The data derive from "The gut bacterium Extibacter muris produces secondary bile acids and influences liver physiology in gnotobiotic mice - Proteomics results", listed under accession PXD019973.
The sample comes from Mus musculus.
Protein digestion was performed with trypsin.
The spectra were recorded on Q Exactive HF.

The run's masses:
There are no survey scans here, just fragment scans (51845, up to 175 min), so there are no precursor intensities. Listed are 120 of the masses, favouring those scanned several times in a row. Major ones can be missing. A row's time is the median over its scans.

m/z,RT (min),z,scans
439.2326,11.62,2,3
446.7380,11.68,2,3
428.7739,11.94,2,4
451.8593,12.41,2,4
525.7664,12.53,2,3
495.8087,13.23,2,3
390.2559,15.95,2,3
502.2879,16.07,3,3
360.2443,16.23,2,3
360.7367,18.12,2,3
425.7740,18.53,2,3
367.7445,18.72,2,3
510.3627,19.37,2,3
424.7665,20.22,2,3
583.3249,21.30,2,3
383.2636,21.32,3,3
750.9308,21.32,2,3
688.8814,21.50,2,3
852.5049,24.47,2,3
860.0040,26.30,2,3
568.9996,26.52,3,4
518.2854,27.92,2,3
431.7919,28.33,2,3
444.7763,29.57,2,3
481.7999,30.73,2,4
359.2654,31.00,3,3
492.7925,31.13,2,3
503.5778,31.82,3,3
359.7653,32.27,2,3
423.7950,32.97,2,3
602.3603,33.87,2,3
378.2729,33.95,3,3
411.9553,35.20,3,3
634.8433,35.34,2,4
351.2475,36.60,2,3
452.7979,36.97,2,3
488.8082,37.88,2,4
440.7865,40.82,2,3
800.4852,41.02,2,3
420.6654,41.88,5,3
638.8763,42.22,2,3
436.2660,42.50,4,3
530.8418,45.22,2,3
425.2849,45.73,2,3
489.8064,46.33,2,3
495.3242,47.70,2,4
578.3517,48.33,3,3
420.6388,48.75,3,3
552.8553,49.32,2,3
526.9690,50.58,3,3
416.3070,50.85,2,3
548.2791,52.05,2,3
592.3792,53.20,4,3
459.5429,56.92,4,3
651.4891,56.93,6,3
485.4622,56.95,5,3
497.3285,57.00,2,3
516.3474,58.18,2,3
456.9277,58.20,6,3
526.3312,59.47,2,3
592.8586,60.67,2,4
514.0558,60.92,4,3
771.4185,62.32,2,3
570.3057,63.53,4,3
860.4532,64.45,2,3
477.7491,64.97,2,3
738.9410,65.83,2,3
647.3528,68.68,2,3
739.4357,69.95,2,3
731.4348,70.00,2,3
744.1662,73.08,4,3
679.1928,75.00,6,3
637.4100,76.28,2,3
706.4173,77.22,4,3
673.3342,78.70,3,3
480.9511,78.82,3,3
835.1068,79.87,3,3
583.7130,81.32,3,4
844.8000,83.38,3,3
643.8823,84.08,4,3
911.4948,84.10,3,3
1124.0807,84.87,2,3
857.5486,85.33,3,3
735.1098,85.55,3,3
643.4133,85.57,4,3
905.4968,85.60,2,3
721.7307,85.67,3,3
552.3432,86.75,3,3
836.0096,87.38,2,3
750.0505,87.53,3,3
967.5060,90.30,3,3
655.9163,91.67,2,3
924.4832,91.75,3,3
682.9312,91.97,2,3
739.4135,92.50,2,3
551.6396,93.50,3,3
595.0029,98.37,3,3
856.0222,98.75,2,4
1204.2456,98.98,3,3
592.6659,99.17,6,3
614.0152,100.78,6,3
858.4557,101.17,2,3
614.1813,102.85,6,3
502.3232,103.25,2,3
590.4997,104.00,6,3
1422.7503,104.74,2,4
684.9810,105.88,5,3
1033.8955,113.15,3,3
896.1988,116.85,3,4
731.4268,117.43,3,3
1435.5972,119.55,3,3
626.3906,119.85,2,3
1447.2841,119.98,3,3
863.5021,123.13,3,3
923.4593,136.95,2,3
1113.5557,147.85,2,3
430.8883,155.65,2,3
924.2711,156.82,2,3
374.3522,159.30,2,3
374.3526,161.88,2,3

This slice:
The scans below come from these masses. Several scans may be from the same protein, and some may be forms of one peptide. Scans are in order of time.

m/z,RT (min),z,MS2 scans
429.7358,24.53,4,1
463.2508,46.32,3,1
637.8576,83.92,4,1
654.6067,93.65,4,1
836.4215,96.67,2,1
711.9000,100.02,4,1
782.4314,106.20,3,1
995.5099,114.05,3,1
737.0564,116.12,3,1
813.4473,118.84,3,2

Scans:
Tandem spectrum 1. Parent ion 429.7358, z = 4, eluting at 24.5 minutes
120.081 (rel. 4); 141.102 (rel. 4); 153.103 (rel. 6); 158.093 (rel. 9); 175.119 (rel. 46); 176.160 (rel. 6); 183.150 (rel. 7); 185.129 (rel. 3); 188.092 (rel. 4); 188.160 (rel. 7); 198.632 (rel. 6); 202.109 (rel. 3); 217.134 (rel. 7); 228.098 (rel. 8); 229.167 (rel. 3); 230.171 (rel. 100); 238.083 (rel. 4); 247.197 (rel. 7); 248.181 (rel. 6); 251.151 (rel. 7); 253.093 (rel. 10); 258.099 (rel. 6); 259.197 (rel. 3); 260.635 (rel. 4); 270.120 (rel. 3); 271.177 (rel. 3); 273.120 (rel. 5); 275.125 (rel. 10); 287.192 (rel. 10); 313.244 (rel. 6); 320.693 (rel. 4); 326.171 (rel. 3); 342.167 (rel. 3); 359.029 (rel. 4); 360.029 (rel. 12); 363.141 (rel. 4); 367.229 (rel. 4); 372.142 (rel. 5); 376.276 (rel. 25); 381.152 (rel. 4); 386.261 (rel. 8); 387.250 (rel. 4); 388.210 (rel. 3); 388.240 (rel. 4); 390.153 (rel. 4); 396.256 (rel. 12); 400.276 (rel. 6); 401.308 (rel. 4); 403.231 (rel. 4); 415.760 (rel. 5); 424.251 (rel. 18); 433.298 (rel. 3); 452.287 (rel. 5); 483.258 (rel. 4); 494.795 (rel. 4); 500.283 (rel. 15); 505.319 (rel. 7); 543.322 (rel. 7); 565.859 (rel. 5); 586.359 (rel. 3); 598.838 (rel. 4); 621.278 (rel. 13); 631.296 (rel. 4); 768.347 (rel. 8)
Ion assignments:
y1-NH3: 158.093
y1: 175.119
intact tag: 230.171
b2: 251.151
y2-NH3: 273.120
PLD internal: 326.171
HDQ internal: 381.152
b3: 388.210
HHD internal: 390.153
y3: 403.231
y4-NH3: 483.258
y6^2: 494.795
y4: 500.283
y7^2: 543.322
PMK[+229.1629] internal: 586.359
y8-NH3^2: 598.838
b5: 631.296
What it could be:
- IHHDQPMK[+229.1629]PLDR [secure, 99%]
Protein: UDP-glucuronosyltransferase 2B17 (Ugt2b17, P17717)

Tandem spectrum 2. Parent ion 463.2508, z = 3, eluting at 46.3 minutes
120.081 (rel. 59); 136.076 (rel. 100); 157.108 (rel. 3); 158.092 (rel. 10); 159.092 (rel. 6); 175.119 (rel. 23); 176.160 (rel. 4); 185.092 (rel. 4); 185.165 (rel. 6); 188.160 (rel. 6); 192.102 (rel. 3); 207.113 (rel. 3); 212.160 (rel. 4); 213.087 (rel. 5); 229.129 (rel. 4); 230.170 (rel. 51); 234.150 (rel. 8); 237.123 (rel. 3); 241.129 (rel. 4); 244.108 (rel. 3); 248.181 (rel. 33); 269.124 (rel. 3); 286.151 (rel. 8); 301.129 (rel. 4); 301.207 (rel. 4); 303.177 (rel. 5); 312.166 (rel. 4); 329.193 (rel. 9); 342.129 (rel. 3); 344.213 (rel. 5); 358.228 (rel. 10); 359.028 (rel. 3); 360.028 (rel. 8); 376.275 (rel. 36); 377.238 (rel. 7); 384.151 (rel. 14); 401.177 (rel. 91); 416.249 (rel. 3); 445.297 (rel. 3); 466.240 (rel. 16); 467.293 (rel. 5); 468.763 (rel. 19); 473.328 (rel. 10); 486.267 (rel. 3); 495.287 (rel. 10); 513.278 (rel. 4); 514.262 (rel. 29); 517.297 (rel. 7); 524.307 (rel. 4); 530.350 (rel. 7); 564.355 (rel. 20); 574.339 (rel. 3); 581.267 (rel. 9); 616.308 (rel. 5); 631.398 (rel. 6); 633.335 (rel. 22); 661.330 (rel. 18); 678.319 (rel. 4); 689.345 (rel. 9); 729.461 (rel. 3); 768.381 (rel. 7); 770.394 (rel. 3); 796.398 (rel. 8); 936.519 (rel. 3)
Ion assignments:
imm(F): 120.081
imm(Y): 136.076
intact tag: 230.170
b2-NH3: 269.124
b2: 286.151
y1: 376.275
b3-NH3: 384.151
b3: 401.177
y2-H2O: 445.297
a4: 486.267
b4: 514.262
y3: 564.355
a5: 633.335
b5: 661.330
What it could be:
- REDIFYTSK[+229.1629] [secure, 99%]
Protein: Estradiol 17 beta-dehydrogenase 5 (Akr1c6, P70694) (or a close relative)

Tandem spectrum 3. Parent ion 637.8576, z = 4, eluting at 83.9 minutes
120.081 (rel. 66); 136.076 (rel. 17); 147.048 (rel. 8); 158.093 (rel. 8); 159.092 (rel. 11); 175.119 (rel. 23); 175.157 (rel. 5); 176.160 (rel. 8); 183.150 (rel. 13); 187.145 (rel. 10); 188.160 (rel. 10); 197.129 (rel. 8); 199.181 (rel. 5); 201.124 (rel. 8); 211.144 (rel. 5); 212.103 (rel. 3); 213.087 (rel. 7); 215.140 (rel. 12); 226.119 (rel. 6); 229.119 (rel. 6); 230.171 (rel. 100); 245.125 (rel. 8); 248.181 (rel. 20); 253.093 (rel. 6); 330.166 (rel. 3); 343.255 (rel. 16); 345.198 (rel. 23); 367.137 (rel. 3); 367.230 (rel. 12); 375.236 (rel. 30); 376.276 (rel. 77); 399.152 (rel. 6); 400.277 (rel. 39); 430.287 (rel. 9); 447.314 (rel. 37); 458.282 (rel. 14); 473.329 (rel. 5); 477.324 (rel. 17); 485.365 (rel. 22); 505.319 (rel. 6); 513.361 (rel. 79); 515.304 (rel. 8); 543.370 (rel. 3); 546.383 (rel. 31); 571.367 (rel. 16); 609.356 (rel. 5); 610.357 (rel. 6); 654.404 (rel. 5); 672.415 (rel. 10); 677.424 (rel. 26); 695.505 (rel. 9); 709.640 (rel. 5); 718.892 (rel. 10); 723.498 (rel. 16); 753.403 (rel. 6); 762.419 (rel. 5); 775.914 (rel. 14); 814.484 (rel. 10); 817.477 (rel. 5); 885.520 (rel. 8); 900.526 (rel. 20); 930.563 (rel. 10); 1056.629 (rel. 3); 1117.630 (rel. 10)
Ion assignments:
imm(F): 120.081
IP-CO internal: 183.150
IP internal: 211.144
intact tag: 230.171
HD internal: 253.093
b1: 343.255
HDN internal: 367.137
y1: 376.276
b2: 400.277
y2-NH3: 430.287
y2: 447.314
a3: 485.365
b3: 513.361
y3: 546.383
y4: 677.424
a5: 695.505
b11^2: 718.892
b5: 723.498
b12^2: 775.914
y5: 814.484
y6: 885.520
b8: 1056.629
What it could be:
- [+229.1629]-IGIPLFGEQHDNIAHMVAK[+229.1629] [secure, 99%]
Protein: UDP-glucuronosyltransferase 2B17 (Ugt2b17, P17717)

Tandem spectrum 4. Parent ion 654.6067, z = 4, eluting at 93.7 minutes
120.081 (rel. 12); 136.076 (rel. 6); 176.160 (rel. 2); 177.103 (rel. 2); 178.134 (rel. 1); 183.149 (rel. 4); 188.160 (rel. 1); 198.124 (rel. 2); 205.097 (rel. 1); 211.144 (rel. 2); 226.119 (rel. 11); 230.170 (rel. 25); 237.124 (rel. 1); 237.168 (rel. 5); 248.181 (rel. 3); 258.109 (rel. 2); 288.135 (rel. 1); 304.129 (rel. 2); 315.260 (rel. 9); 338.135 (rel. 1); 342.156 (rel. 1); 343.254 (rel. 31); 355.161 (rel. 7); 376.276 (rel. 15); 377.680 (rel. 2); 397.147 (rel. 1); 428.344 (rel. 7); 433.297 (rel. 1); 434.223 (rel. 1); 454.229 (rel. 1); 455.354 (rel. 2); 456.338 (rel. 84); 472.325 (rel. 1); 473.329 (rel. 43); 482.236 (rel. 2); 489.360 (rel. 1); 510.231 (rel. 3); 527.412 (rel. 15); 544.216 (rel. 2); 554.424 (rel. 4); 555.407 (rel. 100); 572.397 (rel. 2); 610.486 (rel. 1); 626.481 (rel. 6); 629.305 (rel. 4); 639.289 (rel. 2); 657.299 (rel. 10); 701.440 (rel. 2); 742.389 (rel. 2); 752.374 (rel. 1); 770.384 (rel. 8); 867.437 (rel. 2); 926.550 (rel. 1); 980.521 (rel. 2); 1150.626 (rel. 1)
Ion assignments:
imm(F): 120.081
imm(Y): 136.076
intact tag: 230.170
y2^2: 237.168
GHF internal: 342.156
b4-H2O: 355.161
y1: 376.276
SDGH internal: 397.147
b8^2: 434.223
PQEV internal: 454.229
y2: 473.329
a5: 482.236
b5: 510.231
y3: 572.397
a6: 629.305
b6-H2O: 639.289
b6: 657.299
y4: 701.440
a7: 742.389
b7-H2O: 752.374
b7: 770.384
b8: 867.437
y6: 926.550
b9: 980.521
b11: 1150.626
What it could be:
- LSDGHFIPILGFGTYAPQEVPK[+229.1629] [secure, 99%]
Protein: Estradiol 17 beta-dehydrogenase 5 (Akr1c6, P70694)

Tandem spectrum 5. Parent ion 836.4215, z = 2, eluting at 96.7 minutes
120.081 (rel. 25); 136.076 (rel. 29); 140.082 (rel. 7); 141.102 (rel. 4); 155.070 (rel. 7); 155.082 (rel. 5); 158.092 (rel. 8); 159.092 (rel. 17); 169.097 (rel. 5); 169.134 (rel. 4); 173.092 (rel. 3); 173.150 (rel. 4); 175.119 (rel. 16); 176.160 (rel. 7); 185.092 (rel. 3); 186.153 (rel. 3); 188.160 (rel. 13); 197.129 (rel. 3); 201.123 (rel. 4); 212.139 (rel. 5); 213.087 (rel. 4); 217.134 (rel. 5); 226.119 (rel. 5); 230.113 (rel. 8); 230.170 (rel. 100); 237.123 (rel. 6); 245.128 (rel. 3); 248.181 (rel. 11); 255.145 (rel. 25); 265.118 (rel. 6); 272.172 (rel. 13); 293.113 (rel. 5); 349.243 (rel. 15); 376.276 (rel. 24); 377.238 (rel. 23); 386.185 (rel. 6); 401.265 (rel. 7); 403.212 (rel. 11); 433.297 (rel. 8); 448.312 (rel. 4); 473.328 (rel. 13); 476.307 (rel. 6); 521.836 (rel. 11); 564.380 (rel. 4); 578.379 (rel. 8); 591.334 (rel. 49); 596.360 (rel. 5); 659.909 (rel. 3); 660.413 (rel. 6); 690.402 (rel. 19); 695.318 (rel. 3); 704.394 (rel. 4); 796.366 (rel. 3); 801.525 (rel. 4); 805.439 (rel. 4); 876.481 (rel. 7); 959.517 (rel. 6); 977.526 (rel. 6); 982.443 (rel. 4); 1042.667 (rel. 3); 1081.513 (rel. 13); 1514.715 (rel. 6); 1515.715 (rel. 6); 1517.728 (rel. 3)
Ion assignments:
imm(F): 120.081
imm(Y): 136.076
y1-NH3: 158.092
imm(W): 159.092
y1: 175.119
intact tag: 230.170
TY-CO internal: 237.123
y2-NH3: 255.145
TY internal: 265.118
y2: 272.172
YE internal: 293.113
a1: 349.243
b1: 377.238
y3-NH3: 386.185
y3: 403.212
a2: 448.312
b2: 476.307
b3: 591.334
b4: 690.402
y5: 695.318
y6: 796.366
b5: 876.481
b6-H2O: 959.517
b6: 977.526
y7: 982.443
y8: 1081.513
What it could be:
- [+229.1629]-FVDVWTYEMPR [secure, 99%]
Protein: UDP-glucuronosyltransferase 2B17 (Ugt2b17, P17717)

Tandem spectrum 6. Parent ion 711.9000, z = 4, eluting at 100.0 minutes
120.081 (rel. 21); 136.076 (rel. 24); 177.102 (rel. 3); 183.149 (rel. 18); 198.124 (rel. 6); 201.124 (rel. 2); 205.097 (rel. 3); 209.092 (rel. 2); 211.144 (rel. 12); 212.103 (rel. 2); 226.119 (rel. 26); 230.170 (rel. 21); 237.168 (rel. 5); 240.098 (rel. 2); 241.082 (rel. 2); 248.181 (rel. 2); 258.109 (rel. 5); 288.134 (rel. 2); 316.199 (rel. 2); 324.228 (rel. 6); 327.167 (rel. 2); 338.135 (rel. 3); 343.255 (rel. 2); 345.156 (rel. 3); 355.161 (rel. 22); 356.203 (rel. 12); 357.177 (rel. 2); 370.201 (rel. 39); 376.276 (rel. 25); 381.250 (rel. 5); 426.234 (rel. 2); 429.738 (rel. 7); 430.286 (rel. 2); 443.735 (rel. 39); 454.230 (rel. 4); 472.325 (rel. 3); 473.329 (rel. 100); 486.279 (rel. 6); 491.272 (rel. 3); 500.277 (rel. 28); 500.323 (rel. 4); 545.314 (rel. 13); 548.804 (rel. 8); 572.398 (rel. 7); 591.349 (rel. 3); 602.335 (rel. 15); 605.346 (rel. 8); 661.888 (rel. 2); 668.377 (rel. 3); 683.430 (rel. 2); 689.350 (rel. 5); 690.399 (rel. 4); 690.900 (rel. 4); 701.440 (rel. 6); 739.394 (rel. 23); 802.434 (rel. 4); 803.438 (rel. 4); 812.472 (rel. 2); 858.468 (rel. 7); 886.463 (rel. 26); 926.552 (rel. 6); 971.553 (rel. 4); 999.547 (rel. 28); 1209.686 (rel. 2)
Compared with scan 4, this peptide measures about 229.17 Da heavier. The peaks in common include that scan's y1, y2, y2^2, y3, y4 and y6. Shifted by that mass, divided by the ion's charge: that scan's b5 to 739.394, b6 to 886.463, b7 to 999.547, b8^2 to 548.804, b9 to 1209.686.
Ion assignments:
imm(F): 120.081
imm(Y): 136.076
GF-CO internal: 177.102
IP-CO internal: 183.149
PQ-CO internal: 198.124
GF internal: 205.097
IP internal: 211.144
PQ internal: 226.119
intact tag: 230.170
y2^2: 237.168
QE-H2O internal: 240.098
QE internal: 258.109
IPI internal: 324.228
b1: 343.255
PQE internal: 355.161
QEV internal: 357.177
b5^2: 370.201
y1: 376.276
PILG internal: 381.250
b2: 430.286
b6^2: 443.735
PQEV internal: 454.230
y2: 473.329
b7-H2O^2: 491.272
b7^2: 500.277
b3: 545.314
b8^2: 548.804
y3: 572.398
b4: 602.335
b9^2: 605.346
b10^2: 661.888
y4-H2O: 683.430
b11^2: 690.399
b11^2 13C: 690.900
y4: 701.440
b5: 739.394
y5-NH3: 812.472
a6: 858.468
b6: 886.463
y6: 926.552
y16-NH3^2: 971.553
b7: 999.547
b9: 1209.686
What it could be:
- [+229.1629]-LSDGHFIPILGFGTYAPQEVPK[+229.1629] [secure, 99%]
Protein: Estradiol 17 beta-dehydrogenase 5 (Akr1c6, P70694)

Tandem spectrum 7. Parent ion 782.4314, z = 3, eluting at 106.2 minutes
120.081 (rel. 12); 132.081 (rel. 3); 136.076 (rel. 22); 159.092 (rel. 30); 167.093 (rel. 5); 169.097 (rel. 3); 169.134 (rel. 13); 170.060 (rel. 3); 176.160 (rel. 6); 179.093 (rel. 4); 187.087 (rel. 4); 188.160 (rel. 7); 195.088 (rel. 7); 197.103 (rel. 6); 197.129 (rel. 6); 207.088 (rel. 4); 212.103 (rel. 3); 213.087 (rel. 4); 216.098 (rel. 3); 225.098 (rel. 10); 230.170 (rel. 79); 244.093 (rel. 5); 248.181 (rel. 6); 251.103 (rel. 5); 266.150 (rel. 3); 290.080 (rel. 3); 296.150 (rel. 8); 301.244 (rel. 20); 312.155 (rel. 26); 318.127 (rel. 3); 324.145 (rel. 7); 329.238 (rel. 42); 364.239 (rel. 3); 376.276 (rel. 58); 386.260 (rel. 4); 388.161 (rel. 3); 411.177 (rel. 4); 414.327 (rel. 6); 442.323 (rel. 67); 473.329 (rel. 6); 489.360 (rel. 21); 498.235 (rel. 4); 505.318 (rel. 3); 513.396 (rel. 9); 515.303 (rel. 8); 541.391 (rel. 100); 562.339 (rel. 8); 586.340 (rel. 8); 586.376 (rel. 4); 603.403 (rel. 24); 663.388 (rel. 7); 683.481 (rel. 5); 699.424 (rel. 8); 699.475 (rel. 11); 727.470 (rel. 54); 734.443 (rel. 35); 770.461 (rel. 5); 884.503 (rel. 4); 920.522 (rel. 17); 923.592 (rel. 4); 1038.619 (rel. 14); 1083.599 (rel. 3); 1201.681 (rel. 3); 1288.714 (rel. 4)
Ion assignments:
imm(Y): 136.076
imm(W): 159.092
PV-CO internal: 169.134
SH-CO internal: 197.103
PV internal: 197.129
SH-H2O internal: 207.088
SH internal: 225.098
intact tag: 230.170
YS internal: 251.103
HW-CO internal: 296.150
a1: 301.244
PVD internal: 312.155
WM internal: 318.127
HW internal: 324.145
b1: 329.238
y1: 376.276
YSH internal: 388.161
SHW internal: 411.177
a2: 414.327
b2: 442.323
y2: 489.360
WPVD internal: 498.235
a3: 513.396
b3: 541.391
y3-NH3: 586.376
y3: 603.403
a4: 699.475
b4: 727.470
y4: 734.443
y5: 920.522
b6: 923.592
b7: 1038.619
b8: 1201.681
b9: 1288.714
What it could be:
- [+229.1629]-VLVWPVDYSHWMNIK[+229.1629] [secure, 99%]
Protein: a variant or close relative of UDP-glucuronosyltransferase 2B17 (Ugt2b17, P17717)

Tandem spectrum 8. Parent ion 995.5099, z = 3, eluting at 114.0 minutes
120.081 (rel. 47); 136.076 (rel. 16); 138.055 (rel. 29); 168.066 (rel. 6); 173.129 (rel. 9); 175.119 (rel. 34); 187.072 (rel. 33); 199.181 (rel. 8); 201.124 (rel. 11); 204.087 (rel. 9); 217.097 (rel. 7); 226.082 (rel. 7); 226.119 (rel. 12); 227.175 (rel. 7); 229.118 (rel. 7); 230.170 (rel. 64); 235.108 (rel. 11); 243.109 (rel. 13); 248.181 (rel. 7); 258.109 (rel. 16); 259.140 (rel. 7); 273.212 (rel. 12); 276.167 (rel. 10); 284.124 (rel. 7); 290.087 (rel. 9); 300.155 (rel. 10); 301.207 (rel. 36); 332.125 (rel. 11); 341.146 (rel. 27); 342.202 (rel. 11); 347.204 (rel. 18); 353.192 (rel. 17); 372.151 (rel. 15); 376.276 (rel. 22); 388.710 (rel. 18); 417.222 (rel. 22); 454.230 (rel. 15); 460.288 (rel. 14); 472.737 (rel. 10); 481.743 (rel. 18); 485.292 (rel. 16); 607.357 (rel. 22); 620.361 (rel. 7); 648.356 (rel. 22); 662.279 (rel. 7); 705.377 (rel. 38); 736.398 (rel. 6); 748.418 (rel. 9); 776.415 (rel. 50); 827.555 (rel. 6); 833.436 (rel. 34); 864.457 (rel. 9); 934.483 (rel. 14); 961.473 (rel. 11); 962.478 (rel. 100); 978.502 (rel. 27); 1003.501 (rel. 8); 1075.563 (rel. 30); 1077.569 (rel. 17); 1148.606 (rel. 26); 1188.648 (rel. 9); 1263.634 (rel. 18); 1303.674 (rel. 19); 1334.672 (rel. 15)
Ion assignments:
imm(F): 120.081
imm(Y): 136.076
SL-CO internal: 173.129
y1: 175.119
GE internal: 187.072
LL-CO internal: 199.181
SL internal: 201.124
FS-H2O internal: 217.097
LL internal: 227.175
LD internal: 229.118
intact tag: 230.170
FS internal: 235.108
NQ internal: 243.109
QE internal: 258.109
y2-NH3: 259.140
a1: 273.212
y2: 276.167
GEL internal: 300.155
b1: 301.207
LLD internal: 342.202
y3: 347.204
NQE internal: 372.151
y4: 460.288
b3: 485.292
y5: 607.357
a4: 620.361
b4: 648.356
b5: 705.377
y6: 736.398
a6: 748.418
b6: 776.415
b7: 833.436
y7: 864.457
a8: 934.483
y8-NH3: 961.473
b8: 962.478
y8: 978.502
b9: 1075.563
y9: 1077.569
y10: 1148.606
b10: 1188.648
y11: 1263.634
b11: 1303.674
y12: 1334.672
What it could be:
- [+229.1629]-APSYGAGELLDFSLADAVNQEFLATR [secure, 99%]
Protein: Desmin (Des, P31001)

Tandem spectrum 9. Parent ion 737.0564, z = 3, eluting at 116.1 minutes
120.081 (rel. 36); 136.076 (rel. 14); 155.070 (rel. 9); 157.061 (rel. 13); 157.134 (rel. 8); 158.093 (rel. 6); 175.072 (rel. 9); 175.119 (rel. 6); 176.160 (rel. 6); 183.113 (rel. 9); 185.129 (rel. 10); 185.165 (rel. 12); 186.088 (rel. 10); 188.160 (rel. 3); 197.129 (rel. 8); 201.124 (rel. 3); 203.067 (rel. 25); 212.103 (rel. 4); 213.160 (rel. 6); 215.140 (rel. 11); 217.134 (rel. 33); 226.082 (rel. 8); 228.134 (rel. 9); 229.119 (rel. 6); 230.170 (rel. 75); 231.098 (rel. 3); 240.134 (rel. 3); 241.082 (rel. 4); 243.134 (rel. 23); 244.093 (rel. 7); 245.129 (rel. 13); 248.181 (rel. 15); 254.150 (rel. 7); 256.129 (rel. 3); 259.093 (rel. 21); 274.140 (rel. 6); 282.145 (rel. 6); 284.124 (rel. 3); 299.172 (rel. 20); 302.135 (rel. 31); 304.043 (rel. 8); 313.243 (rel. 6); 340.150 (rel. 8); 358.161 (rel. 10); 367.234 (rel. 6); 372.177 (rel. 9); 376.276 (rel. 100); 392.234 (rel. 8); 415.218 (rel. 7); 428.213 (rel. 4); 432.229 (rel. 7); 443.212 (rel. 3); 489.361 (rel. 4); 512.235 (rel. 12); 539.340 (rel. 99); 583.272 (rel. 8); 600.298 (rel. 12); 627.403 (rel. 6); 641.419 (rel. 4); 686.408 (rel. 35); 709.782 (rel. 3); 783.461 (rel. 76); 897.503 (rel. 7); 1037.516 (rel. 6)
Ion assignments:
imm(F): 120.081
imm(Y): 136.076
AL-CO internal: 157.134
NA-CO internal: 158.093
a2: 175.072
AL internal: 185.129
VL-CO internal: 185.165
NA internal: 186.088
EV-CO internal: 201.124
b2: 203.067
NP internal: 212.103
VL internal: 213.160
LE-CO internal: 215.140
PF-CO internal: 217.134
EN-H2O internal: 226.082
LN internal: 228.134
EV internal: 229.119
intact tag: 230.170
EE-CO internal: 231.098
EE-H2O internal: 241.082
LE internal: 243.134
EN internal: 244.093
PF internal: 245.129
EE internal: 259.093
a3: 274.140
b3-H2O: 284.124
LNA internal: 299.172
b3: 302.135
EEV-H2O internal: 340.150
EEV internal: 358.161
LEE internal: 372.177
y1: 376.276
y4^2: 392.234
b4: 415.218
NALE internal: 428.213
ALEE internal: 443.212
b5-NH3: 512.235
y2: 539.340
b6-NH3: 583.272
b6: 600.298
y3: 686.408
y4: 783.461
y5: 897.503
What it could be:
- SDVLNALEEVIENPFYK[+229.1629] [secure, 99%]
Protein: UDP-glucuronosyltransferase 2B17 (Ugt2b17, P17717)

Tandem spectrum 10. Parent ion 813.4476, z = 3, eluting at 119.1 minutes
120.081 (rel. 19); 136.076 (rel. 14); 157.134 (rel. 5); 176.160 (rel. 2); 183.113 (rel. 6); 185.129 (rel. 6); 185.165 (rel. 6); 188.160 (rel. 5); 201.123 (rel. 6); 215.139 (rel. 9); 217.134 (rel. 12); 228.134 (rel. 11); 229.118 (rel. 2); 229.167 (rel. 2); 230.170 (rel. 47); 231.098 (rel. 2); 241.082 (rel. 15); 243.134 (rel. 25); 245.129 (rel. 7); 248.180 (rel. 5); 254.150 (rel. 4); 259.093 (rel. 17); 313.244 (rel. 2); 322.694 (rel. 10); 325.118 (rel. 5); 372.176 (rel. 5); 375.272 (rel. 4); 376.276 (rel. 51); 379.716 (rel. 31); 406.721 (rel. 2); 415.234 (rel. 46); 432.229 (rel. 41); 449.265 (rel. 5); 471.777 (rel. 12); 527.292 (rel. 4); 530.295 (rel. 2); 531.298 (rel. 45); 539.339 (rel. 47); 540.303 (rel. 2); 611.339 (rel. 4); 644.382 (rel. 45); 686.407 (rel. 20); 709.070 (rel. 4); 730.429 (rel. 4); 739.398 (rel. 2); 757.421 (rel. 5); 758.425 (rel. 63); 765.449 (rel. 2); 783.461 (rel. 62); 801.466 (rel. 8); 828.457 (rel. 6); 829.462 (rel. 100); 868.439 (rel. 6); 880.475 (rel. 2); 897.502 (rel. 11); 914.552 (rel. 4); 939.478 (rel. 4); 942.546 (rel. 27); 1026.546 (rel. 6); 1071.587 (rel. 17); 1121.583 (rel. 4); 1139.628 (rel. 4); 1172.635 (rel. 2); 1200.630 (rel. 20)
Against scan 9, the neutral mass is about 229.17 Da heavier. Shared peaks include scan 9's y1, y2, y3, y4 and y5. Moved by the same mass: scan 9's b2 to 432.229, b3 to 531.298, b4 to 644.382, b6 to 829.462.
Ion assignments:
imm(F): 120.081
imm(Y): 136.076
AL-CO internal: 157.134
AL internal: 185.129
EV-CO internal: 201.123
LE-CO internal: 215.139
PF-CO internal: 217.134
LN internal: 228.134
EV internal: 229.118
intact tag: 230.170
EE-CO internal: 231.098
EE-H2O internal: 241.082
LE internal: 243.134
PF internal: 245.129
EE internal: 259.093
LEE internal: 372.176
y1: 376.276
b2: 432.229
b3: 531.298
y2: 539.339
y8-NH3^2: 611.339
b4: 644.382
y3: 686.407
a5: 730.429
b5: 758.425
y4-H2O: 765.449
y4: 783.461
a6: 801.466
b6: 829.462
y5-NH3: 880.475
y5: 897.502
a7: 914.552
b7: 942.546
y6: 1026.546
b8: 1071.587
y7: 1139.628
a9: 1172.635
b9: 1200.630
What it could be:
- [+229.1629]-SDVLNALEEVIENPFYK[+229.1629] [secure, 99%]
Protein: UDP-glucuronosyltransferase 2B17 (Ugt2b17, P17717)

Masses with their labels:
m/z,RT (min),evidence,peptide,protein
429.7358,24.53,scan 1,IHHDQPMK[+229.1629]PLDR,Ugt2b17
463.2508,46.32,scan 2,REDIFYTSK[+229.1629],Akr1c6 (or a close relative)
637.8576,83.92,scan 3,[+229.1629]-IGIPLFGEQHDNIAHMVAK[+229.1629],Ugt2b17
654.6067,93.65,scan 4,LSDGHFIPILGFGTYAPQEVPK[+229.1629],Akr1c6
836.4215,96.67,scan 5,[+229.1629]-FVDVWTYEMPR,Ugt2b17
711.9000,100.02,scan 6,[+229.1629]-LSDGHFIPILGFGTYAPQEVPK[+229.1629],Akr1c6
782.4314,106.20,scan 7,[+229.1629]-VLVWPVDYSHWMNIK[+229.1629],a variant or close relative of Ugt2b17
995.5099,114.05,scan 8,[+229.1629]-APSYGAGELLDFSLADAVNQEFLATR,Des
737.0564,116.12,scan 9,SDVLNALEEVIENPFYK[+229.1629],Ugt2b17
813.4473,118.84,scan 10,[+229.1629]-SDVLNALEEVIENPFYK[+229.1629],Ugt2b17

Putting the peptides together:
- Scans 1, 3, 5, 7, 9 and 10: 5 peptides of UDP-glucuronosyltransferase 2B17 (Ugt2b17, P17717) or of its close relatives.
- Scans 2, 4 and 6: 2 peptides of Estradiol 17 beta-dehydrogenase 5 (Akr1c6, P70694). These scans cover residues 10-31 and 76-84 of its 323 residues. 1 of the peptides could also come from a close relative.